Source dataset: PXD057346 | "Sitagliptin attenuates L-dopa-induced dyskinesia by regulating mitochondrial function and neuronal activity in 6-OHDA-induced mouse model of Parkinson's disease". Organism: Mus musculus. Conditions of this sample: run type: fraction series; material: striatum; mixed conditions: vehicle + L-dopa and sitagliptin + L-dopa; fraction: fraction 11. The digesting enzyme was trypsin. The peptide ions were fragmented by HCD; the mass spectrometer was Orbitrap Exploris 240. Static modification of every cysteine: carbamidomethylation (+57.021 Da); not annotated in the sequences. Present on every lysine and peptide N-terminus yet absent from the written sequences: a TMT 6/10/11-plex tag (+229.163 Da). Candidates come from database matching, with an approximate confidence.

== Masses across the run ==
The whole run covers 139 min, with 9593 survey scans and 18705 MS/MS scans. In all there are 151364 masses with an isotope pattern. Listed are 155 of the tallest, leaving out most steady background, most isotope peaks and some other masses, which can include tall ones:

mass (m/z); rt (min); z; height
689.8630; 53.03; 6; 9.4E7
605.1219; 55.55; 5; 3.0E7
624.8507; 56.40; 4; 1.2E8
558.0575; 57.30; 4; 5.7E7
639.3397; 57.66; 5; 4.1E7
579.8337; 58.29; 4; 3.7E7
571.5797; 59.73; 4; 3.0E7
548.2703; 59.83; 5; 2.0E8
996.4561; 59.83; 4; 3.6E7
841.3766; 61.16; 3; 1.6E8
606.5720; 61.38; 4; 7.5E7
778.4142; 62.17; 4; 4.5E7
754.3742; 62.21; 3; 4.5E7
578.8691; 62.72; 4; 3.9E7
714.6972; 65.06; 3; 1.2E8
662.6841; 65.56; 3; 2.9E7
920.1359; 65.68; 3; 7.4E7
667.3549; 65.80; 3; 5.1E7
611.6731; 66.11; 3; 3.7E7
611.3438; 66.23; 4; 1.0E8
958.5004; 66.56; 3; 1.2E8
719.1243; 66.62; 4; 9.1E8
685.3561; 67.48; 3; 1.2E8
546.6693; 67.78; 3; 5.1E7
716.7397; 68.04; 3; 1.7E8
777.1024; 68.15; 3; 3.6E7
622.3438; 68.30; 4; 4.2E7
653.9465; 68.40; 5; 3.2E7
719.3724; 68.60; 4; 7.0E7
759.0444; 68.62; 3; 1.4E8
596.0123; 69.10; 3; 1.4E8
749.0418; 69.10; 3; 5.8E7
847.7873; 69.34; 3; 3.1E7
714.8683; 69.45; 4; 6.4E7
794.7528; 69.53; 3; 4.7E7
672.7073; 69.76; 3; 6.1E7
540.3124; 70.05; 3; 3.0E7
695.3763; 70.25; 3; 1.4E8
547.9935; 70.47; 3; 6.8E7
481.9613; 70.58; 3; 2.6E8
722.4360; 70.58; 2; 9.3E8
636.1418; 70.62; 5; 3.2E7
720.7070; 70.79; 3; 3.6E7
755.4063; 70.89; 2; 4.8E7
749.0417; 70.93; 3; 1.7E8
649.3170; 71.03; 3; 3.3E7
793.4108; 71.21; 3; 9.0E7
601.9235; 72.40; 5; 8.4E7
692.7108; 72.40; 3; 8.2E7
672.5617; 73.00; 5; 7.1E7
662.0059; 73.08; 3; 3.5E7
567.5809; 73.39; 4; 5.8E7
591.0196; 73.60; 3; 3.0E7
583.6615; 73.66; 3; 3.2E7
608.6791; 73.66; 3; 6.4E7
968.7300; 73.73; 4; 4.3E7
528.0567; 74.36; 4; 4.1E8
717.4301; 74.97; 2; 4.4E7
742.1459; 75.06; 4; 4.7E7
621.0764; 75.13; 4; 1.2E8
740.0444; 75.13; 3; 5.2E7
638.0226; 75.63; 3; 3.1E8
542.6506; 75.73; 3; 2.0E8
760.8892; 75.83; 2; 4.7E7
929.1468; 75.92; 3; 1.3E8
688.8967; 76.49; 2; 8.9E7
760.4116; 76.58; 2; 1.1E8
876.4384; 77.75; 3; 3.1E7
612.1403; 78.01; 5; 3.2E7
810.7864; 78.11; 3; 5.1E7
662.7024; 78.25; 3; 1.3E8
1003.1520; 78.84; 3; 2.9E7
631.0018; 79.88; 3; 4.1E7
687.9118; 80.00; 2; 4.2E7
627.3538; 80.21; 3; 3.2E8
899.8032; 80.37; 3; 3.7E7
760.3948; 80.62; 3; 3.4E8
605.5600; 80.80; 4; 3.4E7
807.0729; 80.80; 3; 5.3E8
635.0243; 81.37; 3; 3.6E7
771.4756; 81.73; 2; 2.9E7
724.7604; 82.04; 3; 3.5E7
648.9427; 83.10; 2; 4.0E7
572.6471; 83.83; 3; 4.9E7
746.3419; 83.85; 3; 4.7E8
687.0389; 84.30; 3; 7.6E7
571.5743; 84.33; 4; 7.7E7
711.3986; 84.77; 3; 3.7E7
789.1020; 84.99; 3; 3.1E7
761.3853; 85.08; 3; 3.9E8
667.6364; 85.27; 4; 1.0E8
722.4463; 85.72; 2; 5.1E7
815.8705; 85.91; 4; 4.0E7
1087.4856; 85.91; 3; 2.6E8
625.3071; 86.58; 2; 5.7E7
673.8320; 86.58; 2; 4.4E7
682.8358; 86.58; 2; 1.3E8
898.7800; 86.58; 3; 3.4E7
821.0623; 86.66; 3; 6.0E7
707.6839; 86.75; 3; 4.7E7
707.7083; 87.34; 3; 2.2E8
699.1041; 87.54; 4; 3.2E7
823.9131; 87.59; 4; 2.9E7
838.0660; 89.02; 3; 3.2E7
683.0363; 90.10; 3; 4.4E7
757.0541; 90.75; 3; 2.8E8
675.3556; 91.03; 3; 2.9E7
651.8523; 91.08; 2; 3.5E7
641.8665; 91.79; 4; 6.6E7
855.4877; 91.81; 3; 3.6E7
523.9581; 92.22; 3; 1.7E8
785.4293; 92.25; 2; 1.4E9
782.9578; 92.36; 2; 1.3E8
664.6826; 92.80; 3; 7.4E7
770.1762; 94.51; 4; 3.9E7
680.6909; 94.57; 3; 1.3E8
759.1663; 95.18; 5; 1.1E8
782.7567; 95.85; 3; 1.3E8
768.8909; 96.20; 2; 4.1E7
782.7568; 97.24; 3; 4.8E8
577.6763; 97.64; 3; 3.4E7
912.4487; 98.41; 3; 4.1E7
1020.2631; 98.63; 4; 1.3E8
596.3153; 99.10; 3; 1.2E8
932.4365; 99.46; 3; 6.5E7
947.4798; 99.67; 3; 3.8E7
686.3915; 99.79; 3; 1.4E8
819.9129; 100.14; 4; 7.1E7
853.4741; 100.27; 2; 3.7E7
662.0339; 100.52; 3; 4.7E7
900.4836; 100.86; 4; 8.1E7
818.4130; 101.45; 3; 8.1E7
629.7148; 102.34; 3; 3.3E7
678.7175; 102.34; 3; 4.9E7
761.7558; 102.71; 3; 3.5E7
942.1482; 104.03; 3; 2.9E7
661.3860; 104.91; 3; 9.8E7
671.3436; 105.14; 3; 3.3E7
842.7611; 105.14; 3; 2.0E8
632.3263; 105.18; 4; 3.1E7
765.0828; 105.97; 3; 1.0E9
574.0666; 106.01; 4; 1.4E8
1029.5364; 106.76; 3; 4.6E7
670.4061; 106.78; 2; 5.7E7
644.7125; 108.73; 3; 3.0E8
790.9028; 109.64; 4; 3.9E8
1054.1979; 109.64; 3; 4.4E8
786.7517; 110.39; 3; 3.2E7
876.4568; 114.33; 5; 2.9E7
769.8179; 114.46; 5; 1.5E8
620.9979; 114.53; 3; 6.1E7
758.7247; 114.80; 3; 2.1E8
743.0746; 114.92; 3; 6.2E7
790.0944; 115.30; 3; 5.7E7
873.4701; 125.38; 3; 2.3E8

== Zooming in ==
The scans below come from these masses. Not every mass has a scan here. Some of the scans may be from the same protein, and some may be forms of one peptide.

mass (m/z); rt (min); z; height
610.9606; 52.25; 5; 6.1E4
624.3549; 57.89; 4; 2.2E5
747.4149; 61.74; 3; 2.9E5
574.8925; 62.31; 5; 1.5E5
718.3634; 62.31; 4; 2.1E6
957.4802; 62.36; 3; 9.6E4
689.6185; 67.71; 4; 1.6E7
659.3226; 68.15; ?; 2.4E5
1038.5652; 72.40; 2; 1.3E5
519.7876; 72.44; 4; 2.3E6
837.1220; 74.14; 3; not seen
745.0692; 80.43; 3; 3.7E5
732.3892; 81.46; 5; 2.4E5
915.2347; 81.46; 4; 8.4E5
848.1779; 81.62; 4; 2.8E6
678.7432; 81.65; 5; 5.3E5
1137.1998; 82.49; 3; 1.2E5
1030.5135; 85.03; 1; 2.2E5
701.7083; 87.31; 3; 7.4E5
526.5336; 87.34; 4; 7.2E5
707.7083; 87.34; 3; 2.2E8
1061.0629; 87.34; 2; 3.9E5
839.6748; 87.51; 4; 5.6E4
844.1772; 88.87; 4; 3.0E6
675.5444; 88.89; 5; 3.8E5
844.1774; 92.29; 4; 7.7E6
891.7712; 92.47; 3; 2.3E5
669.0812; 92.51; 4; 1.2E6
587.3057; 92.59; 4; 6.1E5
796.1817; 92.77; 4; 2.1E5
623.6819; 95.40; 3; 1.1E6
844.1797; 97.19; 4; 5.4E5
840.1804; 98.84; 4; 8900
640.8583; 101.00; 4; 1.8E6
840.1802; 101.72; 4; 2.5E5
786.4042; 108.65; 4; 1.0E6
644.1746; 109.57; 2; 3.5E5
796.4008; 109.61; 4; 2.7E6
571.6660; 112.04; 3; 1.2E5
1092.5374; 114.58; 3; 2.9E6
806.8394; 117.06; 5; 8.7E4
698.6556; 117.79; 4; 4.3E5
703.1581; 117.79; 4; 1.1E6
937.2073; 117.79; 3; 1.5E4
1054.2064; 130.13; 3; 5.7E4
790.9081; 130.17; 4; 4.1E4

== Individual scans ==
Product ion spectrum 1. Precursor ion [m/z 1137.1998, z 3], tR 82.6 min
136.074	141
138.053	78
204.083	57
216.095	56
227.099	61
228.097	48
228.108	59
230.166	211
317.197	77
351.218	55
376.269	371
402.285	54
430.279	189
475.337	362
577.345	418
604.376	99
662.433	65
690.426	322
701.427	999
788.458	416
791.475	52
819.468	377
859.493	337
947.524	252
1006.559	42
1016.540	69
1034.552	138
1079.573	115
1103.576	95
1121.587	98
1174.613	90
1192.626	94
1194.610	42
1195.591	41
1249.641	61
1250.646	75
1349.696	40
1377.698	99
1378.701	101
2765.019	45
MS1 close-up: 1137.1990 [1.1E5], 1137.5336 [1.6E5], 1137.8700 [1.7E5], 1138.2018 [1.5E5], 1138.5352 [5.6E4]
Call: SLFLEQSSAGQYTNSDEEDGYASPEVK (prob. 0.99)
Annotated peaks: 136.07 imm(Y), 216.10 internal-QS, 227.10 internal-PE, 230.17 cleaved tag, 317.20 b1, 351.22 y4²⁺, 376.27 y1, 402.29 a2, 430.28 b2, 475.34 y2, 577.35 b3, 604.38 y3, 662.43 a4, 690.43 b4, 701.43 y4, 788.46 y5, 791.48 a5, 819.47 b5, 859.49 y6, 947.52 b6, 1006.56 a7, 1016.54 b7-H2O, 1034.55 b7, 1079.57 y8, 1103.58 b8-H2O, 1121.59 b8, 1174.61 b9-H2O, 1192.63 b9, 1194.61 y9, 1249.64 b10, 1250.65 b10 isotope, 1349.70 a11, 1377.70 b11, 1378.70 b11 isotope

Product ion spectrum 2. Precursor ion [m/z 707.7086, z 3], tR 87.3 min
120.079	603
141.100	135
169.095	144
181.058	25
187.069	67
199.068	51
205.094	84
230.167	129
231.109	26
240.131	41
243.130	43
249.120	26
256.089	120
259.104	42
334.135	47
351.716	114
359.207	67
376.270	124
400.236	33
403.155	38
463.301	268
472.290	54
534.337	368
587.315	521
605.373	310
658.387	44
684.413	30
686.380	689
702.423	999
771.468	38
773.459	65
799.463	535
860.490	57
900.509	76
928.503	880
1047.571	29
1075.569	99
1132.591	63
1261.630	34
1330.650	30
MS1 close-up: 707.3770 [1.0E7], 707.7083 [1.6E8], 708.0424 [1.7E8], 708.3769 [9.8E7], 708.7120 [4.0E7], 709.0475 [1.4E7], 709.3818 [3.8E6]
Call: EIDVLEFGESAPAASK (prob. 0.99)
Annotated peaks: 120.08 imm(F), 141.10 internal-AP-CO, 169.10 internal-AP, 187.07 internal-GE, 205.09 internal-FG, 230.17 cleaved tag, 240.13 internal-APA, 243.13 internal-LE, 334.14 internal-EFG, 351.72 y5²⁺, 359.21 b1, 376.27 y1, 463.30 y2, 472.29 b2, 534.34 y3, 587.32 b3, 605.37 y4, 658.39 a4, 684.41 y5-H2O, 686.38 b4, 702.42 y5, 771.47 a5, 773.46 y6, 799.46 b5, 860.49 y7, 900.51 a6, 928.50 b6, 1047.57 a7, 1075.57 b7, 1132.59 b8, 1261.63 b9, 1330.65 b10-H2O

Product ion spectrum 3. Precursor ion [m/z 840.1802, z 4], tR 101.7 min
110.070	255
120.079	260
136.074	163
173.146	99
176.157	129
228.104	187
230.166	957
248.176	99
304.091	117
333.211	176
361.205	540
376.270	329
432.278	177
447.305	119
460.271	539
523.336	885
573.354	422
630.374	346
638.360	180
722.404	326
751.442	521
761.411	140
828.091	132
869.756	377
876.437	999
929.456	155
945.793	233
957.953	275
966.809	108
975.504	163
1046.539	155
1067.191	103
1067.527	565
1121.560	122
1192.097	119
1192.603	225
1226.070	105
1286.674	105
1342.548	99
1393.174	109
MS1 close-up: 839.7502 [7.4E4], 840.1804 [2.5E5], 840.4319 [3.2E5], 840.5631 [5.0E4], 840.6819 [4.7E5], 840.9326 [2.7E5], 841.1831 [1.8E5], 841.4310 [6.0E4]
Call: MVIGMDVAASEFYRDGKYDLDFK (prob. 0.99)
Annotated peaks: 120.08 imm(F), 136.07 imm(Y), 230.17 cleaved tag, 304.09 internal-GMD, 333.21 a1, 361.21 b1, 376.27 y1, 432.28 a2, 460.27 b2, 523.34 y2, 573.35 b3, 630.37 b4, 638.36 y3, 722.40 y8²⁺, 751.44 y4, 761.41 b5, 828.09 y17³⁺, 869.76 b19³⁺, 876.44 b6, 945.79 b21³⁺, 957.95 b15²⁺, 966.81 y21³⁺, 975.50 b7, 1046.54 b8, 1192.10 y16²⁺, 1192.60 y16²⁺ isotope, 1393.17 y20²⁺

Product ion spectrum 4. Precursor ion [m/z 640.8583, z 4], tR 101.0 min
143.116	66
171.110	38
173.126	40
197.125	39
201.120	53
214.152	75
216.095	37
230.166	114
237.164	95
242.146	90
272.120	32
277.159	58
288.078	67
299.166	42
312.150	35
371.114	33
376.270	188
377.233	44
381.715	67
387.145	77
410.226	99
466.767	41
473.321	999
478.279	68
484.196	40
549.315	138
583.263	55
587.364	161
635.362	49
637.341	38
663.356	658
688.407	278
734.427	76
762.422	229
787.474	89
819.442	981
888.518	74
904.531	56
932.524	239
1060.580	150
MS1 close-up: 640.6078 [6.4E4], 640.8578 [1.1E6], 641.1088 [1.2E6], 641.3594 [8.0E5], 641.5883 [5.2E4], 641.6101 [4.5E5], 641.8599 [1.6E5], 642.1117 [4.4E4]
Call: FTANVGIQIVGDDLTVTNPK (prob. 0.99)
Annotated peaks: 143.12 internal-GI-CO, 171.11 internal-GI, 173.13 internal-TV-CO, 201.12 internal-TV, 214.15 internal-IQ-CO, 216.10 internal-TN, 230.17 cleaved tag, 237.16 y2²⁺, 242.15 internal-IQ, 272.12 internal-VGD, 288.08 internal-GDD, 299.17 internal-GIQ, 376.27 y1, 377.23 b1, 387.15 internal-VGDD, 473.32 y2, 478.28 b2, 549.32 b3, 587.36 y3, 635.36 a4, 663.36 b4, 688.41 y4, 734.43 a5, 762.42 b5, 787.47 y5, 819.44 b6, 888.52 y6, 904.53 a7, 932.52 b7, 1060.58 b8

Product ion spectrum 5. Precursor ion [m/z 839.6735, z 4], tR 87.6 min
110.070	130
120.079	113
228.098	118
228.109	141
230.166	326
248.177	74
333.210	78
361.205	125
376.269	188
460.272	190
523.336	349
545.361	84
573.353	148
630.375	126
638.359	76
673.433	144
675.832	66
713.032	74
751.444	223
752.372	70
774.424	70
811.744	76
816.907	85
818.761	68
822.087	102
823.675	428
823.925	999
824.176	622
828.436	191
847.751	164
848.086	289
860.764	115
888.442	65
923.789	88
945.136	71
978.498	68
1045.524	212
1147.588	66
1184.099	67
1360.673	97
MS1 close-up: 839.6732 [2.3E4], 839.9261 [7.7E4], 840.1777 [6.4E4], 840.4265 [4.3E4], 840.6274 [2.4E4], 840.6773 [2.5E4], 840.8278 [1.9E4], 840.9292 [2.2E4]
Call: MVIGM(ox)DVAAS(-h2o)EFYRDGKYDLDFK (prob. 0.15) / MVIGM(ox)DVAASEFYRD(-h2o)GKYDLDFK (prob. 0.10) / MVIGM(ox)DVAASEFYRDGKYD(-h2o)LDFK (prob. 0.10) / none of these (prob. 0.65)
The doubt is over which residue is modified.
Annotated peaks, taking the likeliest candidate: 120.08 imm(F), 230.17 cleaved tag, 333.21 a1, 361.21 b1, 376.27 y1, 460.27 b2, 523.34 y2, 545.36 a3, 573.35 b3, 630.38 b4, 638.36 y3, 751.44 y4, 822.09 y17³⁺, 823.68 precursor-CH4SO⁴⁺, 823.93 precursor-CH4SO⁴⁺ isotope, 824.18 precursor-CH4SO⁴⁺ 2nd isotope, 828.44 b6-CH4SO, 1147.59 y15²⁺

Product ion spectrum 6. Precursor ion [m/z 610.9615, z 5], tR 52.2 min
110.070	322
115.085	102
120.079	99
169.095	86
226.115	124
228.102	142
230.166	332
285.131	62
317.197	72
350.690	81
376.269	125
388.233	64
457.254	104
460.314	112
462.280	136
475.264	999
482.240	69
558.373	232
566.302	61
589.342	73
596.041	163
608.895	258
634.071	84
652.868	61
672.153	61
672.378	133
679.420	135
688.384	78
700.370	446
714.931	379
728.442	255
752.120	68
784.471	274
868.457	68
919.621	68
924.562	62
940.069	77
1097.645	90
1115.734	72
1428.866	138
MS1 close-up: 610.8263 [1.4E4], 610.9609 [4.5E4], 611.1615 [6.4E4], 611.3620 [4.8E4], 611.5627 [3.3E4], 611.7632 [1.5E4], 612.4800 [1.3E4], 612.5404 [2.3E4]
Call: SASPQPAFHLKPDTPVSVKK (prob. 0.99)
Annotated peaks: 110.07 imm(H), 120.08 imm(F), 169.10 internal-PA, 226.12 internal-PQ, 230.17 cleaved tag, 285.13 internal-FH, 317.20 b1, 376.27 y1, 388.23 b2, 457.25 b3-H2O, 460.31 y4²⁺, 475.26 b3, 558.37 y6²⁺, 566.30 internal-PAFHL, 596.04 y10³⁺, 608.90 y7²⁺, 672.38 a5, 679.42 y12³⁺, 700.37 b5, 714.93 y9²⁺, 728.44 y13³⁺, 752.12 y14³⁺, 784.47 y15³⁺, 868.46 b7, 919.62 y4, 1115.73 y6, 1428.87 y9

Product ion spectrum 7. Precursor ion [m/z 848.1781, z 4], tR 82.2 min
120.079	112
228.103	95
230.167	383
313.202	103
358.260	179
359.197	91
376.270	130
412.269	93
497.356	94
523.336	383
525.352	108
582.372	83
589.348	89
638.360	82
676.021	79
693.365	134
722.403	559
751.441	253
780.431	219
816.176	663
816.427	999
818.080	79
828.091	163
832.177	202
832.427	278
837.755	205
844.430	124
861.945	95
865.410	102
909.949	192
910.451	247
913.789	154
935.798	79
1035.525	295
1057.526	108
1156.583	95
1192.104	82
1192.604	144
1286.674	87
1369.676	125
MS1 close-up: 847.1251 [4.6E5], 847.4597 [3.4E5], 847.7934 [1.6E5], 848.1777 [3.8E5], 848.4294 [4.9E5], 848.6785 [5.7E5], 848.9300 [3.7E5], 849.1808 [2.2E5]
Compared with scan 3, the neutral mass is about 31.99 Da heavier. The peaks in common include that scan's y1, y2, y3, y4, y8²⁺, y16²⁺ and y17³⁺.
Call: M(ox)VIGM(ox)DVAASEFYRDGKYDLDFK (prob. 0.90)
Annotated peaks: 120.08 imm(F), 230.17 cleaved tag, 358.26 y1-H2O, 376.27 y1, 412.27 b2-CH4SO, 523.34 y2, 525.35 b3-CH4SO, 582.37 b4-CH4SO, 589.35 b3, 638.36 y3, 693.37 internal-DGKY, 722.40 y8²⁺, 751.44 y4, 828.09 y17³⁺, 832.18 precursor-CH4SO⁴⁺, 832.43 precursor-CH4SO⁴⁺ isotope, 844.43 b6-CH4SO, 1156.58 y15²⁺, 1192.10 y16²⁺, 1192.60 y16²⁺ isotope

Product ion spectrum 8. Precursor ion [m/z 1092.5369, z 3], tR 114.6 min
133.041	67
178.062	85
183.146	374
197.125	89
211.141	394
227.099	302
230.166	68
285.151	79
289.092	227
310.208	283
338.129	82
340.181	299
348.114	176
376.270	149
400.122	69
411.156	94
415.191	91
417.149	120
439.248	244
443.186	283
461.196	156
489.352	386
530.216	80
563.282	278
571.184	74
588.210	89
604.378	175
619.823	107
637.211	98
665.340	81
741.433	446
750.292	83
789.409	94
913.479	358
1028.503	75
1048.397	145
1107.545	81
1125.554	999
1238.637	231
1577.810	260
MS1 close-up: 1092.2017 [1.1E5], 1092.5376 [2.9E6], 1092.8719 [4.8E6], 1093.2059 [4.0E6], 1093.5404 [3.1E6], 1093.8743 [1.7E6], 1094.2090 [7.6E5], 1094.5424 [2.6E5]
Call: HSAAEEEAAIHALFGSM(ox)QDRM(ox)AERK (prob. 0.60) / none of these (prob. 0.40)
Annotated peaks: 563.28 b9²⁺, 619.82 b10²⁺, 1107.55 b9-H2O, 1125.55 b9, 1238.64 b10

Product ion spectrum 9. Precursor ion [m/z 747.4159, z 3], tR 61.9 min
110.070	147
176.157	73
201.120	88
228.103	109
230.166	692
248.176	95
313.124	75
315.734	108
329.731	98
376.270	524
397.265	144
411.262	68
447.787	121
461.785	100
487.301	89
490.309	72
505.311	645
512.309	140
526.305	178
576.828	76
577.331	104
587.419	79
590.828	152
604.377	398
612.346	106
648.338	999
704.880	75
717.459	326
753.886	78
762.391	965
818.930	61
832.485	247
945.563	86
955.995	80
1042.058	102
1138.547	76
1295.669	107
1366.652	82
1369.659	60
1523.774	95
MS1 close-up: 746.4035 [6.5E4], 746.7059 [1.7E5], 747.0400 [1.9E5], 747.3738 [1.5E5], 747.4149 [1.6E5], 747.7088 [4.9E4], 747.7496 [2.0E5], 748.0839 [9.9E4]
Call: KAYTEEDLDLVEK (prob. 0.99)
Annotated peaks: 230.17 cleaved tag, 329.73 b2²⁺, 376.27 y1, 411.26 b3²⁺, 461.79 b4²⁺, 487.30 y2-H2O, 505.31 y2, 526.31 b5²⁺, 587.42 b1, 590.83 b6²⁺, 604.38 y3, 648.34 b7²⁺, 704.88 b8²⁺, 717.46 y4, 753.89 b9-NH3²⁺, 762.39 b9²⁺, 818.93 b10²⁺, 832.49 y5, 945.56 y6, 1295.67 b7, 1523.77 b9

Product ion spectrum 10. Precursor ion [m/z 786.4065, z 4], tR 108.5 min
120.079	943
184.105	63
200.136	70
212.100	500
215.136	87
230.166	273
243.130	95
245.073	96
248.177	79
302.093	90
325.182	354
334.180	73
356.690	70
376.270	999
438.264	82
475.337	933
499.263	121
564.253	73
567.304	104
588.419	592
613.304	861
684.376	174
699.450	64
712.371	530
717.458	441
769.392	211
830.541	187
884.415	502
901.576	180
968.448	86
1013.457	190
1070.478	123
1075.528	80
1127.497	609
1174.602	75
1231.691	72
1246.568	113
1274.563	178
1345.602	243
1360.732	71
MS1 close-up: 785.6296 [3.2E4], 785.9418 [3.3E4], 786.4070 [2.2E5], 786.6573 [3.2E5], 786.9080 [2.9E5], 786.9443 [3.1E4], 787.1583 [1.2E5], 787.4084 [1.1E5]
Call: DAT(-h2o)NVGDEGGFAPNILENSEALELVK (prob. 0.55) / D(-h2o)ATNVGDEGGFAPNILENSEALELVK (prob. 0.35)
The doubt is over which residue is modified.
Annotated peaks, taking the likeliest candidate: 120.08 imm(F), 184.11 internal-PN-CO, 212.10 internal-PN, 215.14 internal-LE-CO, 230.17 cleaved tag, 243.13 internal-LE, 245.07 internal-DE, 302.09 internal-GDE, 325.18 internal-PNI, 376.27 y1, 438.26 internal-PNIL, 475.34 y2, 499.26 b3, 567.30 internal-PNILE, 588.42 y3, 613.30 b4, 684.38 a5, 699.45 y4-H2O, 712.37 b5, 717.46 y4, 769.39 b6, 830.54 y5, 884.42 b7, 901.58 y6, 1013.46 b8, 1070.48 b9, 1127.50 b10, 1231.69 y9, 1246.57 a11, 1274.56 b11, 1345.60 b12, 1360.73 y10

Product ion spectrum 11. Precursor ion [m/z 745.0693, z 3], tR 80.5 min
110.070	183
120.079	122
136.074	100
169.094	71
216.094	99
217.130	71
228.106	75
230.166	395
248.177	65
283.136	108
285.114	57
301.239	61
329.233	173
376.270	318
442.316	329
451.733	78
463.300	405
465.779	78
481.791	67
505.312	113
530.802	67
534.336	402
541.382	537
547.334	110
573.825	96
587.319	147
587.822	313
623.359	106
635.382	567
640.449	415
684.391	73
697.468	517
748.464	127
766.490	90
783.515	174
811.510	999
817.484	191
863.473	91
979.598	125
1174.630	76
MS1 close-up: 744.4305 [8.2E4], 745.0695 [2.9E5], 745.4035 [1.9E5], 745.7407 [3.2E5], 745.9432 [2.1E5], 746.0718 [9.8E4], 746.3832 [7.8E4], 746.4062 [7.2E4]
Call: none found

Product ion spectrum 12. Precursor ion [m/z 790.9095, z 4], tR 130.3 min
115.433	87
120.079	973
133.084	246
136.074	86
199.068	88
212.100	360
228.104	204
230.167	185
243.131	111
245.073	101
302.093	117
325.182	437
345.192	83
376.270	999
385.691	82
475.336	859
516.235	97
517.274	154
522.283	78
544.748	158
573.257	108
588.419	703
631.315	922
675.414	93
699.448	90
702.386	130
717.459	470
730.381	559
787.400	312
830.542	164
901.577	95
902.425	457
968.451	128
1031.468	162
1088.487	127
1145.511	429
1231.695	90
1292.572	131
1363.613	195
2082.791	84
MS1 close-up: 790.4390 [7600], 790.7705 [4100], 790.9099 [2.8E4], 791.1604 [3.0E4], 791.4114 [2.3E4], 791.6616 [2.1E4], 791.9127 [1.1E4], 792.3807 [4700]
Call: DATNVGDEGGFAPNILENSEALELVK (prob. 0.90)
Annotated peaks: 120.08 imm(F), 212.10 internal-PN, 230.17 cleaved tag, 243.13 internal-LE, 245.07 internal-DE, 302.09 internal-GDE, 325.18 internal-PNI, 345.19 b1, 376.27 y1, 475.34 y2, 517.27 b3, 588.42 y3, 631.32 b4, 699.45 y4-H2O, 702.39 a5, 717.46 y4, 730.38 b5, 787.40 b6, 830.54 y5, 901.58 y6, 902.43 b7, 1031.47 b8, 1088.49 b9, 1145.51 b10, 1231.70 y9, 1292.57 b11, 1363.61 b12

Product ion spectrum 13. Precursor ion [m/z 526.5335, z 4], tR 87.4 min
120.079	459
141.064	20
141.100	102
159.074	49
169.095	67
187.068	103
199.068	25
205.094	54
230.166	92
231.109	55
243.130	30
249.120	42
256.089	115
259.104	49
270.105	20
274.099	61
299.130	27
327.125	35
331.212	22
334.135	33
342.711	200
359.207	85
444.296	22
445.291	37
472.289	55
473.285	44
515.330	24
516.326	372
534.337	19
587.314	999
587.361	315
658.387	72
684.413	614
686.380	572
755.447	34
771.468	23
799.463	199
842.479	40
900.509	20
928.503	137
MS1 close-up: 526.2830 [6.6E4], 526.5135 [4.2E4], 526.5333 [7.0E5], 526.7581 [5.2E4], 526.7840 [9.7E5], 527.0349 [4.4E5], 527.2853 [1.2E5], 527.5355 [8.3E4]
Compared with scan 2, the neutral mass is about 18.00 Da lighter. Recurring here: scan 2's b1, b2, b3, b4, b5 and b6. Shifted by that mass, divided by the ion's charge: scan 2's y2 to 445.29, y3 to 516.33, y4 to 587.36, y5 to 684.41, y5²⁺ to 342.71.
Call: EIDVLEFGESAPAAS(-h2o)K (prob. 0.90)
Annotated peaks: 120.08 imm(F), 141.06 internal-AS(-h2o), 141.10 internal-AP-CO, 159.07 internal-SA, 169.10 internal-AP, 187.07 internal-GE, 205.09 internal-FG, 230.17 cleaved tag, 243.13 internal-LE, 256.09 internal-GES-H2O, 274.10 internal-GES, 331.21 a1, 334.14 internal-EFG, 342.71 y5²⁺, 359.21 b1, 444.30 a2, 445.29 y2, 472.29 b2, 516.33 y3, 587.31 b3, 587.36 y4, 658.39 a4, 684.41 y5, 686.38 b4, 755.45 y6, 771.47 a5, 799.46 b5, 842.48 y7, 900.51 a6, 928.50 b6

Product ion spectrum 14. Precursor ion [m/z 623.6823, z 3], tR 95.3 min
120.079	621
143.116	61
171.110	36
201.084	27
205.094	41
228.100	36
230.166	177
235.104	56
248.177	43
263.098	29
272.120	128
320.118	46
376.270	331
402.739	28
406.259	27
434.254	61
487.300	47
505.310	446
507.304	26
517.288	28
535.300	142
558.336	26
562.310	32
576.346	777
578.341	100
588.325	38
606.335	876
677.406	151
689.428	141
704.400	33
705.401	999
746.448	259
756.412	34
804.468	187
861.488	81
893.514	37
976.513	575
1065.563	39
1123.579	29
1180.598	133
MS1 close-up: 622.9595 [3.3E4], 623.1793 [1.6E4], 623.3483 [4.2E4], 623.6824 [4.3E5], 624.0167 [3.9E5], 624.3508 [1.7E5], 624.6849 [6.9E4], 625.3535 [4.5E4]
Call: GFTAVVGDFGLAEK (prob. 0.99)
Annotated peaks: 120.08 imm(F), 143.12 internal-AV-CO, 171.11 internal-AV, 201.08 internal-AE, 205.09 internal-FG, 230.17 cleaved tag, 235.10 internal-DF-CO, 263.10 internal-DF, 272.12 internal-VGD, 320.12 internal-GDF, 376.27 y1, 406.26 a2, 434.25 b2, 487.30 y2-H2O, 505.31 y2, 507.30 a3, 517.29 b3-H2O, 535.30 b3, 558.34 y3-H2O, 576.35 y3, 578.34 a4, 588.33 b4-H2O, 606.34 b4, 677.41 a5, 689.43 y4, 705.40 b5, 746.45 y5, 804.47 b6, 861.49 b7, 893.51 y6, 976.51 b8, 1065.56 y8, 1123.58 b9, 1180.60 b10

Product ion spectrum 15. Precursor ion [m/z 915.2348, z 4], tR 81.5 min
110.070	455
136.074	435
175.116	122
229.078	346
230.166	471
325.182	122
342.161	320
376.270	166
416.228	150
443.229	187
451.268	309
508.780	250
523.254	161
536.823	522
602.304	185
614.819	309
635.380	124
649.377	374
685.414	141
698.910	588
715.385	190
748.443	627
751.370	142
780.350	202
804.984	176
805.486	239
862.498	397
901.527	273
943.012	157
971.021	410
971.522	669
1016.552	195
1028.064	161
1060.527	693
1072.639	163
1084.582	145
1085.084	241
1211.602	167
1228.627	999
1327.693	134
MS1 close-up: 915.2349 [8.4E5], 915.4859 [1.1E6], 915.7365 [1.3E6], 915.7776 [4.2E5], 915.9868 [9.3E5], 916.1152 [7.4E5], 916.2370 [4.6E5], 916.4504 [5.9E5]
Call: GEWIKPGAVVIDCGINYVPDDTKPNGR (prob. 0.99)
Annotated peaks: 136.07 imm(Y), 175.12 y1, 230.17 cleaved tag, 325.18 internal-PGAV, 416.23 b2, 443.23 y4, 451.27 y6²⁺, 508.78 y7²⁺, 536.82 b5²⁺, 602.30 b3, 614.82 y9²⁺, 649.38 b8²⁺, 698.91 b9²⁺, 715.39 b4, 748.44 b10²⁺, 804.98 b11²⁺, 805.49 b11²⁺ isotope, 862.50 b12²⁺, 901.53 y6, 971.02 b14²⁺, 971.52 b14²⁺ isotope, 1016.55 y7, 1072.64 b5, 1084.58 b16²⁺, 1085.08 b16²⁺ isotope, 1211.60 y9-NH3, 1228.63 y9, 1327.69 y10

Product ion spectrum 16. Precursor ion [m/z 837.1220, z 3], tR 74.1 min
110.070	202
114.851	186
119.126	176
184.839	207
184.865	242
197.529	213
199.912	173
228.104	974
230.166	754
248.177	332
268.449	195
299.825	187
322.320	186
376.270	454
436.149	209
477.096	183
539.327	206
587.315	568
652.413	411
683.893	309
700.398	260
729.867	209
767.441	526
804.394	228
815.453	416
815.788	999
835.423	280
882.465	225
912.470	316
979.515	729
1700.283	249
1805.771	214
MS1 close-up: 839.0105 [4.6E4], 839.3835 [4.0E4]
Call: ELDIM(ox)EPKVPDDIYK as its M+1 isotope (prob. 0.99)
Annotated peaks: 230.17 cleaved tag, 376.27 y1, 539.33 y2, 587.32 b3, 652.41 y3, 700.40 b4, 767.44 y4, 815.45 precursor-CH4SO³⁺, 815.79 precursor-CH4SO³⁺ isotope, 882.47 y5, 912.47 b6-CH4SO, 979.52 y6

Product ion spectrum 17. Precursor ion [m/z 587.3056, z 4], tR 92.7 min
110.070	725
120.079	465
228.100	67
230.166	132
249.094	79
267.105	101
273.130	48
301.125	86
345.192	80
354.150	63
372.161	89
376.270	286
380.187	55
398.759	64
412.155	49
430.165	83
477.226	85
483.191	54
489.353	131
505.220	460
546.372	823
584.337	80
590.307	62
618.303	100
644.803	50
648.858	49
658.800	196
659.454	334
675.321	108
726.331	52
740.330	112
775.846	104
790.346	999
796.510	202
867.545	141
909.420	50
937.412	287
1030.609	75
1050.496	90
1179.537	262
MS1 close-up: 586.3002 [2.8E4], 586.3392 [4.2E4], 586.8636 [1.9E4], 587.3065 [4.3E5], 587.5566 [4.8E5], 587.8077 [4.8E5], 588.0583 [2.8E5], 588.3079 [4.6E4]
Call: DCLGDFIEHYAHLGLK (prob. 0.99)
Annotated peaks: 110.07 imm(H), 120.08 imm(F), 230.17 cleaved tag, 249.09 internal-EH-H2O, 267.11 internal-EH, 273.13 internal-HY-CO, 301.13 internal-HY, 345.19 b1, 372.16 internal-HYA, 376.27 y1, 380.19 internal-IEH, 398.76 y5²⁺, 412.16 internal-EHY-H2O, 430.17 internal-EHY, 477.23 a2, 489.35 y2, 505.22 b2, 546.37 y3, 584.34 y8²⁺, 590.31 a3, 618.30 b3, 648.86 y9²⁺, 658.80 b9²⁺, 659.45 y4, 675.32 b4, 740.33 b10²⁺, 775.85 b11²⁺, 790.35 b5, 796.51 y5, 867.55 y6, 909.42 a6, 937.41 b6, 1030.61 y7, 1050.50 b7, 1179.54 b8

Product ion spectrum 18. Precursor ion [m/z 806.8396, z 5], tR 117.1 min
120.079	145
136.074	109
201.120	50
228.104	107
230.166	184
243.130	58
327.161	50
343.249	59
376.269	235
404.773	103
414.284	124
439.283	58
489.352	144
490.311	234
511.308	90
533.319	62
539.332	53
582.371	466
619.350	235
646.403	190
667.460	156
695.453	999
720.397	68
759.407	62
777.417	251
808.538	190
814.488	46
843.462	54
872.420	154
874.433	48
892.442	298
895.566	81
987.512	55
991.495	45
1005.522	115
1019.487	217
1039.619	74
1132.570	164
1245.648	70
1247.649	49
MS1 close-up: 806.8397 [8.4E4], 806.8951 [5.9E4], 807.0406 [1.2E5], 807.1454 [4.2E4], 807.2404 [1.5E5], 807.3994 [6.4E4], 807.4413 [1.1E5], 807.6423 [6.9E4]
Call: IAPALISSGISVVEQEKLDNLM(ox)LELDGTENK (prob. 0.99)
Annotated peaks: 201.12 internal-IS, 230.17 cleaved tag, 243.13 internal-LE, 343.25 b1, 376.27 y1, 414.28 b2, 490.31 y2, 582.37 b4, 619.35 y3, 667.46 a5, 695.45 b5, 720.40 y4, 759.41 y5-H2O, 777.42 y5, 808.54 b6, 874.43 y6-H2O, 892.44 y6, 895.57 b7, 987.51 y7-H2O, 1005.52 y7, 1039.62 b9, 1247.65 y9

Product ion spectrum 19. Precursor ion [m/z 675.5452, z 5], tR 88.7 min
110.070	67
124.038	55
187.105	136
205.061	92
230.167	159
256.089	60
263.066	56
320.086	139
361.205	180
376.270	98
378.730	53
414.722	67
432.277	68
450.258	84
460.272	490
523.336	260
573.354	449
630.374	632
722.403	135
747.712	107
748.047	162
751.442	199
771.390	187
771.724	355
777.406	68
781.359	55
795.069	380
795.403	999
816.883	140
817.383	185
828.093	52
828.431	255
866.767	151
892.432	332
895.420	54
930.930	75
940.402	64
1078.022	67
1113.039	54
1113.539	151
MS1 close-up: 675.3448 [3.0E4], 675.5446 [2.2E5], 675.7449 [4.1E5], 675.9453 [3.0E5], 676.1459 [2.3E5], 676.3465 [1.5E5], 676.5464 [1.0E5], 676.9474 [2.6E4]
Compared with scan 7, the neutral mass is about 15.99 Da lighter. The peaks in common include that scan's y1, y2, y4, y8²⁺ and y17³⁺. Shifted by that mass: scan 7's b3 to 573.35.
Call: MVIGM(ox)DVAASEFYRDGKYDLDFK (prob. 0.99)
Annotated peaks: 205.06 internal-GM(ox), 230.17 cleaved tag, 263.07 internal-M(ox)D, 320.09 internal-GM(ox)D, 361.21 b1, 376.27 y1, 432.28 a2, 460.27 b2, 523.34 y2, 573.35 b3, 630.37 b4, 722.40 y8²⁺, 747.71 y14³⁺, 748.05 y14³⁺ isotope, 751.44 y4, 771.39 y15³⁺, 771.72 y15³⁺ isotope, 777.41 b5, 795.07 y16³⁺, 795.40 y16³⁺ isotope, 828.09 y17³⁺, 828.43 b6-CH4SO, 892.43 b6

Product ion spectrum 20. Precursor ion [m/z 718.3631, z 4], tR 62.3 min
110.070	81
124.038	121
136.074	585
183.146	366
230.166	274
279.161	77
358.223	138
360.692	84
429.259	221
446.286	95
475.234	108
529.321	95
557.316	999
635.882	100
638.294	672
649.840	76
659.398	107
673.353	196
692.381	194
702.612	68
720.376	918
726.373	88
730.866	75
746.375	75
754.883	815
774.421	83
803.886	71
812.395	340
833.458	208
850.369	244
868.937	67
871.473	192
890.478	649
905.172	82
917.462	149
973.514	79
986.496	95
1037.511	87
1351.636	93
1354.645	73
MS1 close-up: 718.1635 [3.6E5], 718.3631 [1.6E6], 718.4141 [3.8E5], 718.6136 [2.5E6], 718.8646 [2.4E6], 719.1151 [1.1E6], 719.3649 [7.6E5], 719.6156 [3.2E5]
Call: QAQYLGM(ox)PIN(deam)GPFKPDHYRY (prob. 0.99)
Annotated peaks: 110.07 imm(H), 136.07 imm(Y), 230.17 cleaved tag, 358.22 b1, 429.26 b2, 529.32 a3, 557.32 b3, 638.29 y4, 659.40 internal-GPFK, 692.38 a4, 720.38 b4, 726.37 y9²⁺, 746.38 y10-NH3²⁺, 754.88 y10²⁺, 803.89 y11-NH3²⁺, 812.40 y11²⁺, 833.46 b5, 850.37 y6, 868.94 y12²⁺, 890.48 b6, 917.46 y13²⁺, 973.51 b7-CH4SO, 1037.51 b7

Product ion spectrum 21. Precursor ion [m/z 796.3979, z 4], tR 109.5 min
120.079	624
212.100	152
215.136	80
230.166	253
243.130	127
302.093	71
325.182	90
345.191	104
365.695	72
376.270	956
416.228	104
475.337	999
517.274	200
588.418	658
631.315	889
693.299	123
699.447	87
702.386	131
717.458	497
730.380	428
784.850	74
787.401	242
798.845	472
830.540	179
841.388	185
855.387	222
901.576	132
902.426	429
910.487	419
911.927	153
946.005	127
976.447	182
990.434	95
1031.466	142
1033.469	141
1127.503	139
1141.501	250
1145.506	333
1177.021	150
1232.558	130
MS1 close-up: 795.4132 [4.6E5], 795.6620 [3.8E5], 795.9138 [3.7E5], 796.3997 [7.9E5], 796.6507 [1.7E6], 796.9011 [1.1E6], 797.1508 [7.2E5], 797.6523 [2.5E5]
Relative to scan 12, the neutral mass is about 21.95 Da heavier. Shared peaks include that scan's b8, b10, y1, y2, y3, y4, y5 and y6.
Call: DATNVGDEGGFAPNILENSEALELVK + a sodium ion in place of a proton (+21.982 Da) (site open) (prob. 0.90)
Annotated peaks: 120.08 imm(F), 212.10 internal-PN, 215.14 internal-LE-CO, 230.17 cleaved tag, 243.13 internal-LE, 302.09 internal-GDE, 325.18 internal-PNI, 345.19 b1, 376.27 y1, 416.23 b2, 475.34 y2, 517.27 b3, 588.42 y3, 631.32 b4, 699.45 y4-H2O, 702.39 a5, 717.46 y4, 730.38 b5, 787.40 b6, 830.54 y5, 901.58 y6, 902.43 b7, 910.49 y14²⁺, 946.01 y15²⁺, 1031.47 b8, 1127.50 b10-H2O, 1145.51 b10

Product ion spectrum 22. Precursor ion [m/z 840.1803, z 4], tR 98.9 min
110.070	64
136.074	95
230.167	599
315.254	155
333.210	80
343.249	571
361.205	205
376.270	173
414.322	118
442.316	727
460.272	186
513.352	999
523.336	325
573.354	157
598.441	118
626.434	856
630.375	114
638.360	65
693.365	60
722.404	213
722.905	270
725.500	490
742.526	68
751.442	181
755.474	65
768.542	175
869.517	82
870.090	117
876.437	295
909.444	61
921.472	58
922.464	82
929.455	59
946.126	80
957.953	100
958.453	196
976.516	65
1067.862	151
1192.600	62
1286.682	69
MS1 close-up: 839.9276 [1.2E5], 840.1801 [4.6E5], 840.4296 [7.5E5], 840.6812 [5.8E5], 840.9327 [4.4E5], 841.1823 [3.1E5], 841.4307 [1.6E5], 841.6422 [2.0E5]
The same precursor as scan 3, but 3 min earlier. Shared peaks include that scan's b4, b6, b15²⁺, y1, y2, y3, y4 and y8²⁺.
Call: MVIGMDVAASEFYRDGKYDLDFK (prob. 0.90)
Annotated peaks: 136.07 imm(Y), 230.17 cleaved tag, 333.21 a1, 361.21 b1, 376.27 y1, 460.27 b2, 523.34 y2, 573.35 b3, 630.38 b4, 638.36 y3, 693.37 internal-DGKY, 722.40 y8²⁺, 722.91 y8²⁺ isotope, 751.44 y4, 876.44 b6, 957.95 b15²⁺, 958.45 b15²⁺ isotope

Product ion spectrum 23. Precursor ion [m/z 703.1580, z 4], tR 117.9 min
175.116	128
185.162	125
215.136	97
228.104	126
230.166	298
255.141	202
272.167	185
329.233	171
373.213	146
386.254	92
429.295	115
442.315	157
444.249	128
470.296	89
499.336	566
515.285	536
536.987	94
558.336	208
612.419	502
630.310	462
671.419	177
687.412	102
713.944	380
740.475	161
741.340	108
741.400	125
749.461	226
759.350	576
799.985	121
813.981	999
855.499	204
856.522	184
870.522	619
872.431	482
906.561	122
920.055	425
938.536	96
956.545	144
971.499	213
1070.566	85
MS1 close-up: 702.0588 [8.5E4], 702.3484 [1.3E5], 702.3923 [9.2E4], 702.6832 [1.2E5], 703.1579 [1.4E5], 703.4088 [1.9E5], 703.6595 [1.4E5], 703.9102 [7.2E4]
Call: VLGLQDTIKAELVVIEDAATPR (prob. 0.99)
Annotated peaks: 175.12 y1, 215.14 internal-TI, 230.17 cleaved tag, 255.14 y2-NH3, 272.17 y2, 329.23 b1, 373.21 y3, 429.30 internal-KA, 442.32 b2, 444.25 y4, 499.34 b3, 515.29 y5, 558.34 internal-KAE, 612.42 b4, 630.31 y6, 671.42 internal-IKAE, 687.41 internal-DTIK, 713.94 b9²⁺, 740.48 b5, 741.34 y7-H2O, 749.46 b10²⁺, 759.35 y7, 813.98 b11²⁺, 855.50 b6, 870.52 b12²⁺, 872.43 y8, 920.06 b13²⁺, 938.54 b7-H2O, 956.55 b7, 971.50 y9, 1070.57 y10

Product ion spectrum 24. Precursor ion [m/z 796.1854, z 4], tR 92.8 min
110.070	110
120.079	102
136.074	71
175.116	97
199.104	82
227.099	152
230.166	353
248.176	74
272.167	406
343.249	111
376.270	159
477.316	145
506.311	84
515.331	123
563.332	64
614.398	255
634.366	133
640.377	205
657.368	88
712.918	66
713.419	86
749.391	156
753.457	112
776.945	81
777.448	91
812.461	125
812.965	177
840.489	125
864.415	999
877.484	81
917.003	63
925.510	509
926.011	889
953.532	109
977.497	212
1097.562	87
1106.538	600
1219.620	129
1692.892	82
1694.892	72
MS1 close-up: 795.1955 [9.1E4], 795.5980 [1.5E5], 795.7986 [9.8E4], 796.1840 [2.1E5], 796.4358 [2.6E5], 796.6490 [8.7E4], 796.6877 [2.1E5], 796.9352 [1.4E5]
Call: IYGADDIELLPEAQNKAEIYTK (prob. 0.99)
Annotated peaks: 136.07 imm(Y), 199.10 internal-PE-CO, 227.10 internal-PE, 230.17 cleaved tag, 343.25 b1, 376.27 y1, 477.32 y2, 506.31 b2, 563.33 b3, 634.37 b4, 640.38 y3, 712.92 y8²⁺, 713.42 y8²⁺ isotope, 749.39 b5, 753.46 y4, 776.95 y9²⁺, 777.45 y9²⁺ isotope, 812.46 y10²⁺, 812.97 y10²⁺ isotope, 864.42 b6, 917.00 y12-NH3²⁺, 925.51 y12²⁺, 926.01 y12²⁺ isotope, 953.53 y6, 977.50 b7, 1106.54 b8, 1219.62 b9

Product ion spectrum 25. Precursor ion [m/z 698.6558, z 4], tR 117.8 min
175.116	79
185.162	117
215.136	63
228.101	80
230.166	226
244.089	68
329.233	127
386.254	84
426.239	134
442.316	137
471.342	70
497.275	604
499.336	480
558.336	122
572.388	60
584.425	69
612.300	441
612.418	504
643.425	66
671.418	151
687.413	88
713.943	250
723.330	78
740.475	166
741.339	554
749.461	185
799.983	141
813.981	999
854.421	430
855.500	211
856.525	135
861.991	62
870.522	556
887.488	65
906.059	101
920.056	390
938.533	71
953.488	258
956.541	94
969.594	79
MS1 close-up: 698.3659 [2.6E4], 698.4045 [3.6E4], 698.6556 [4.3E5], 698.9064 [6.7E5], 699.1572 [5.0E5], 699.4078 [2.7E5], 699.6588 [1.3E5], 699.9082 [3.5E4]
Compared with scan 23, this peptide measures about 18.01 Da lighter. The peaks in common include that scan's b6, b7, b9²⁺, b10²⁺, b11²⁺, b12²⁺, b13²⁺ and y1. Moved by the same mass: that scan's y4 to 426.24, y5 to 497.28, y6 to 612.30, y7 to 741.34, y8 to 854.42.
Call: VLGLQDTIKAELVVIEDAAT(-h2o)PR (prob. 0.85) / none of these (prob. 0.15)
Annotated peaks: 175.12 y1, 215.14 internal-TI, 230.17 cleaved tag, 244.09 internal-QD, 329.23 b1, 426.24 y4, 442.32 b2, 471.34 a3, 497.28 y5, 499.34 b3, 558.34 internal-KAE, 572.39 internal-TIK, 584.43 a4, 612.30 y6, 612.42 b4, 643.43 internal-TIKA, 671.42 internal-IKAE, 687.41 internal-DTIK, 713.94 b9²⁺, 723.33 y7-H2O, 740.48 b5, 741.34 y7, 749.46 b10²⁺, 813.98 b11²⁺, 854.42 y8, 855.50 b6, 861.99 y14²⁺, 870.52 b12²⁺, 920.06 b13²⁺, 938.53 b7-H2O, 953.49 y9, 956.54 b7, 969.59 b14²⁺

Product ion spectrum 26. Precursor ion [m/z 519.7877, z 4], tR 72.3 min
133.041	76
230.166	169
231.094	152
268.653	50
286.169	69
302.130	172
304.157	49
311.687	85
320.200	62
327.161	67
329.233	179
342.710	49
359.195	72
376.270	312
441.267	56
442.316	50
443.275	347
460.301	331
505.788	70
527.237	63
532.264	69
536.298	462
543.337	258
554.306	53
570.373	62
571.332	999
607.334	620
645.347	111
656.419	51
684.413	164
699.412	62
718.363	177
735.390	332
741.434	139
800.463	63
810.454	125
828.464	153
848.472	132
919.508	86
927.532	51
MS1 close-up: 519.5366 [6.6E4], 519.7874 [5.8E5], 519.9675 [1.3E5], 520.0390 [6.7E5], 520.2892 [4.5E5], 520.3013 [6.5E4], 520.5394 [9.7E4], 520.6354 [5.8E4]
Call: VNQIGSVTEAIQACK (prob. 0.99)
Annotated peaks: 133.04 imm(C(cam)), 230.17 cleaved tag, 231.09 internal-TE, 268.65 y2²⁺, 302.13 internal-TEA, 329.23 b1, 376.27 y1, 443.28 b2, 536.30 y2, 543.34 a3, 554.31 b3-NH3, 571.33 b3, 607.33 y3, 656.42 a4, 684.41 b4, 718.36 y4-NH3, 735.39 y4, 741.43 b5, 810.45 b6-H2O, 828.46 b6, 848.47 y5, 919.51 y6, 927.53 b7
Probable second peptide in the scan: VLQETILVEER, charge 3, m/z 519.97; its peaks: 304.16 y2, 442.32 b2, 532.26 y4, 570.37 b3, 645.35 y5, 699.41 b4, 800.46 b5

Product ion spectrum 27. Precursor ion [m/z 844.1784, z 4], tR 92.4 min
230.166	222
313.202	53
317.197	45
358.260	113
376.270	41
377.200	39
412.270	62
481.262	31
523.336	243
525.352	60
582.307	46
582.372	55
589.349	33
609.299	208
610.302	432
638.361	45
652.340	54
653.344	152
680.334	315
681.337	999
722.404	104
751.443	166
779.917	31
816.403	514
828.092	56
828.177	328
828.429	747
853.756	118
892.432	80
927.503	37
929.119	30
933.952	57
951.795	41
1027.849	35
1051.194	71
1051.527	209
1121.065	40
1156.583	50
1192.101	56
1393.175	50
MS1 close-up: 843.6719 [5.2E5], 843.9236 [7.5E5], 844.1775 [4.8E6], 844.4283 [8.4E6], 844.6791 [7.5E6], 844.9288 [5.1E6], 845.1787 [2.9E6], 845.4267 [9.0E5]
The same neutral mass as scan 19, at another charge, but 4 min later. A modification may sit on another residue here, which would move the fragments between the two sites. Recurring here: that scan's b6, y1, y2, y4, y8²⁺ and y17³⁺.
Call: M(ox)VIGMDVAASEFYRDGKYDLDFK (prob. 0.99)
Annotated peaks: 230.17 cleaved tag, 358.26 y1-H2O, 376.27 y1, 377.20 b1, 412.27 b2-CH4SO, 523.34 y2, 525.35 b3-CH4SO, 582.37 b4-CH4SO, 589.35 b3, 638.36 y3, 722.40 y8²⁺, 751.44 y4, 779.92 y9²⁺, 828.09 y17³⁺, 828.18 precursor-CH4SO⁴⁺, 828.43 precursor-CH4SO⁴⁺ isotope, 892.43 b6, 927.50 b7-CH4SO, 929.12 y20³⁺, 1121.07 y14²⁺, 1156.58 y15²⁺, 1192.10 y16²⁺, 1393.18 y20²⁺

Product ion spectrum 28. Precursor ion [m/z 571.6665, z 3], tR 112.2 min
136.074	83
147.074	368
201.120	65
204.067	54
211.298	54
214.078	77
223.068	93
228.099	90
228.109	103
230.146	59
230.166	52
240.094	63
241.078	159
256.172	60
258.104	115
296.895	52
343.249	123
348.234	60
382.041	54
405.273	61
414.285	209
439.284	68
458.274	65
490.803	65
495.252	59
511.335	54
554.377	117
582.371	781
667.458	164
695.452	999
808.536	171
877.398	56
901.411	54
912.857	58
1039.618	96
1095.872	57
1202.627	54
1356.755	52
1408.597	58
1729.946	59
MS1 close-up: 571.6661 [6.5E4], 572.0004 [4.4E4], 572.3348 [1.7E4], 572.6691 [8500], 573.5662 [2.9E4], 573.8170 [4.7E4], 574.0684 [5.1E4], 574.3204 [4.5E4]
Relative to scan 18, the neutral mass is about 2317.18 Da lighter. The peaks in common include scan 18's b1, b2, b4, b5, b6 and b9.
Call: IAPALISSGISVVEQ (prob. 0.99)
Annotated peaks: 147.07 y1, 201.12 internal-IS, 230.17 cleaved tag, 258.10 y2-H2O, 343.25 b1, 414.29 b2, 511.34 b3, 554.38 a4, 582.37 b4, 667.46 a5, 695.45 b5, 808.54 b6, 1039.62 b9

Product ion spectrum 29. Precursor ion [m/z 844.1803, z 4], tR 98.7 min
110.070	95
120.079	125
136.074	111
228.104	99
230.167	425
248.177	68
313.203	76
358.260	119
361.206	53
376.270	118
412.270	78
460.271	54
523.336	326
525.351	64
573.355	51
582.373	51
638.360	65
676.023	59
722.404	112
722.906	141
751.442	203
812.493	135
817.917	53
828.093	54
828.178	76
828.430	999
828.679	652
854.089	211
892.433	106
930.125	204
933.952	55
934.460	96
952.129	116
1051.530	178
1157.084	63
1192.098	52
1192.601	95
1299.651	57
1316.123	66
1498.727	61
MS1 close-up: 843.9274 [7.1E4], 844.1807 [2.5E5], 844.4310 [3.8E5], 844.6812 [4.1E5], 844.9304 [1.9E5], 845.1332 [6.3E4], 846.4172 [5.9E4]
The same neutral mass as scan 19, at another charge, but 10 min later. Recurring here: scan 19's b2, b3, b6, y1, y2, y4, y8²⁺ and y17³⁺.
Call: MVIGM(ox)DVAASEFYRDGKYDLDFK (prob. 0.90)
Annotated peaks: 120.08 imm(F), 136.07 imm(Y), 230.17 cleaved tag, 358.26 y1-H2O, 361.21 b1, 376.27 y1, 460.27 b2, 523.34 y2, 573.36 b3, 638.36 y3, 722.40 y8²⁺, 722.91 y8²⁺ isotope, 751.44 y4, 828.09 y17³⁺, 828.18 precursor-CH4SO⁴⁺, 828.43 b6-CH4SO, 892.43 b6, 934.46 y20³⁺, 1192.10 y16²⁺, 1192.60 y16²⁺ isotope, 1498.73 y22-NH3²⁺

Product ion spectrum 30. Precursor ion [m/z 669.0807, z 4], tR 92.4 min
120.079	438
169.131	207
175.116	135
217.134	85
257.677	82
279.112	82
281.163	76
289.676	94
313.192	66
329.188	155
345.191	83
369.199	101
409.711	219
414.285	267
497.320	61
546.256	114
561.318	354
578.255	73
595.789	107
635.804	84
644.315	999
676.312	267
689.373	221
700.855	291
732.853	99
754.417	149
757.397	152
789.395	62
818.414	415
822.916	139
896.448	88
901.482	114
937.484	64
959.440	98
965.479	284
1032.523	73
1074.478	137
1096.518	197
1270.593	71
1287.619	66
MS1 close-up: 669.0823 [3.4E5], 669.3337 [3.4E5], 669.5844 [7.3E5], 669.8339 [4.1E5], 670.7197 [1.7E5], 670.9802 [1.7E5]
Call: LAM(ox)QEFMILPVGAESFRDAM(ox)R (prob. 0.99)
Annotated peaks: 120.08 imm(F), 175.12 y1, 279.11 internal-FM, 329.19 y3-CH4SO, 414.29 b2, 497.32 b3-CH4SO, 546.26 y10-CH4SO²⁺, 561.32 b3, 578.26 y10²⁺, 644.32 y12-CH4SO²⁺, 676.31 y12²⁺, 689.37 b4, 700.86 y13-CH4SO²⁺, 732.85 y13²⁺, 754.42 b5-CH4SO, 757.40 y14-CH4SO²⁺, 789.40 y14²⁺, 818.41 b5, 901.48 b6-CH4SO, 937.48 a6, 965.48 b6, 1032.52 b7-CH4SO, 1096.52 b7, 1287.62 y12-CH4SO

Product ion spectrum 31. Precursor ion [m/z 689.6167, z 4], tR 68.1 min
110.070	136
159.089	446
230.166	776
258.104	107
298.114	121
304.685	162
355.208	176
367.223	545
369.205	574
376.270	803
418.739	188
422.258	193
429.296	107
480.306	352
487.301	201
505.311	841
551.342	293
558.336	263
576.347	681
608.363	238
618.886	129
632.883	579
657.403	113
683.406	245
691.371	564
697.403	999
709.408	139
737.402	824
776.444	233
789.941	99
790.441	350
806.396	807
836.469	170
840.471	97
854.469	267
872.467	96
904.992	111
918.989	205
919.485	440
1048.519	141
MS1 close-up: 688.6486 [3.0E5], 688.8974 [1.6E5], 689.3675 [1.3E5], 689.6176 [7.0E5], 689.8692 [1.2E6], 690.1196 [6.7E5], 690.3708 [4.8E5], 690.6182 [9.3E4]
Call: HLAGEVAKEWQELDDAEK (prob. 0.99)
Annotated peaks: 110.07 imm(H), 159.09 imm(W), 230.17 cleaved tag, 258.10 internal-QE, 304.69 b4²⁺, 367.22 b1, 369.21 b5²⁺, 376.27 y1, 418.74 b6²⁺, 422.26 b8³⁺, 429.30 internal-AK, 480.31 b2, 487.30 y2-H2O, 505.31 y2, 551.34 b3, 558.34 y3-H2O, 576.35 y3, 608.36 b4, 632.88 b8²⁺, 657.40 internal-EVAK, 691.37 y4, 697.40 b9²⁺, 709.41 a5, 737.40 b5, 790.44 b10²⁺, 806.40 y5, 836.47 b6, 854.47 b11²⁺, 918.99 b12²⁺, 919.49 y6, 1048.52 y7

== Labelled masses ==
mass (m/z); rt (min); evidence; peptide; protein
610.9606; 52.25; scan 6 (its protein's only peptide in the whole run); SASPQPAFHLKPDTPVSVKK; Pcdh9 (rests on one peptide)
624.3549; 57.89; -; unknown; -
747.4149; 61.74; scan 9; KAYTEEDLDLVEK; Mthfd1
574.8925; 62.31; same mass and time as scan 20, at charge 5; QAQYLGM(ox)PIN(deam)GPFKPDHYRY; Ahcy
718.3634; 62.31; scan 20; QAQYLGM(ox)PIN(deam)GPFKPDHYRY; Ahcy
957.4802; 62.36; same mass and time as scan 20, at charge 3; QAQYLGM(ox)PIN(deam)GPFKPDHYRY; Ahcy
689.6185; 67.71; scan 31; HLAGEVAKEWQELDDAEK; Psmd2
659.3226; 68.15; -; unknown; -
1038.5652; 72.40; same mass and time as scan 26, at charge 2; VNQIGSVTEAIQACK; Eno2
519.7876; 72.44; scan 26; VNQIGSVTEAIQACK; Eno2
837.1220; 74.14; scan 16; ELDIM(ox)EPKVPDDIYK as its M+1 isotope; Psmd2
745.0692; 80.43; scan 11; unknown; -
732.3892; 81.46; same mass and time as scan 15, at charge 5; GEWIKPGAVVIDCGINYVPDDTKPNGR; Mthfd1
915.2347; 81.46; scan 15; GEWIKPGAVVIDCGINYVPDDTKPNGR; Mthfd1
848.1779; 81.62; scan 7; M(ox)VIGM(ox)DVAASEFYRDGKYDLDFK; Eno2
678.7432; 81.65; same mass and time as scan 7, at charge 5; M(ox)VIGM(ox)DVAASEFYRDGKYDLDFK; Eno2
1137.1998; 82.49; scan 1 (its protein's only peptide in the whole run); SLFLEQSSAGQYTNSDEEDGYASPEVK; Rimbp2 (rests on one peptide)
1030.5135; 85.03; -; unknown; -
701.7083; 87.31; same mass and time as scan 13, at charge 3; EIDVLEFGESAPAAS(-h2o)K; Palm
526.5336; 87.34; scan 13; EIDVLEFGESAPAAS(-h2o)K; Palm
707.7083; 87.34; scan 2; EIDVLEFGESAPAASK; Palm
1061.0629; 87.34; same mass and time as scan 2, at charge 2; EIDVLEFGESAPAASK; Palm
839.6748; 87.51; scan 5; MVIGM(ox)DVAAS(-h2o)EFYRDGKYDLDFK (only a guess); Eno2, if the peptide is right
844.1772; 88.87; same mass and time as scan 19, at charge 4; MVIGM(ox)DVAASEFYRDGKYDLDFK; Eno2
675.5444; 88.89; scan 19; MVIGM(ox)DVAASEFYRDGKYDLDFK; Eno2
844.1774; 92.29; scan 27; M(ox)VIGMDVAASEFYRDGKYDLDFK; Eno2
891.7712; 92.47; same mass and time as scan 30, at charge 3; LAM(ox)QEFMILPVGAESFRDAM(ox)R; Eno2
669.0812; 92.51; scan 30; LAM(ox)QEFMILPVGAESFRDAM(ox)R; Eno2
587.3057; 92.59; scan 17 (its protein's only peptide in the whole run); DCLGDFIEHYAHLGLK; Purg (rests on one peptide)
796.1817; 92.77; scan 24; IYGADDIELLPEAQNKAEIYTK; Mthfd1
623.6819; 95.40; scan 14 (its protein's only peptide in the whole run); GFTAVVGDFGLAEK; Tesk1 (rests on one peptide)
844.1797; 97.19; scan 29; MVIGM(ox)DVAASEFYRDGKYDLDFK; Eno2
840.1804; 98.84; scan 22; MVIGMDVAASEFYRDGKYDLDFK; Eno2
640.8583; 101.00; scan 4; FTANVGIQIVGDDLTVTNPK; Eno2
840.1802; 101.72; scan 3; MVIGMDVAASEFYRDGKYDLDFK; Eno2
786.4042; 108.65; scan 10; DAT(-h2o)NVGDEGGFAPNILENSEALELVK (site uncertain); Eno2
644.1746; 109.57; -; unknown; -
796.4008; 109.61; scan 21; DATNVGDEGGFAPNILENSEALELVK plus a sodium ion in place of a proton (+21.982 Da), site not determined; Eno2
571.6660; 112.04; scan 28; IAPALISSGISVVEQ; Eno2
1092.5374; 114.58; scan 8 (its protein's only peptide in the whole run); HSAAEEEAAIHALFGSM(ox)QDRM(ox)AERK (uncertain); Rnf207, if the peptide is right (rests on one peptide)
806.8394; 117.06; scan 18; IAPALISSGISVVEQEKLDNLM(ox)LELDGTENK; Eno2
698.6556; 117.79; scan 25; VLGLQDTIKAELVVIEDAAT(-h2o)PR; Palm
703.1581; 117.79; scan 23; VLGLQDTIKAELVVIEDAATPR; Palm
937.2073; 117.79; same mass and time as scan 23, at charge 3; VLGLQDTIKAELVVIEDAATPR; Palm
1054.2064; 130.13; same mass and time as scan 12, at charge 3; DATNVGDEGGFAPNILENSEALELVK; Eno2
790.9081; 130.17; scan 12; DATNVGDEGGFAPNILENSEALELVK; Eno2

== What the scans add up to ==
- Scans 2, 13, 23 and 25: 2 peptides of Paralemmin-1 (Palm, Q9Z0P4). These scans cover residues 94-109 and 316-337 of its 383 residues.
- Scans 3, 4, 7, 10, 12, 18, 19, 21, 22, 26, 27, 28, 29 and 30: 7 peptides of Gamma-enolase (Eno2, P17183). These scans cover residues 73-103, 163-183, 203-228, 240-262, 307-326 and 344-358 of its 434 residues. Scan 5 may belong here too.
- Scans 9, 15 and 24: 3 peptides of C-1-tetrahydrofolate synthase, cytoplasmic (Mthfd1, Q922D8). These scans cover residues 224-250, 721-733 and 833-854 of its 935 residues.
- Scans 16 and 31: 2 peptides of 26S proteasome non-ATPase regulatory subunit 2 (Psmd2, Q8VDM4). These scans cover residues 161-178 and 336-350 of its 908 residues.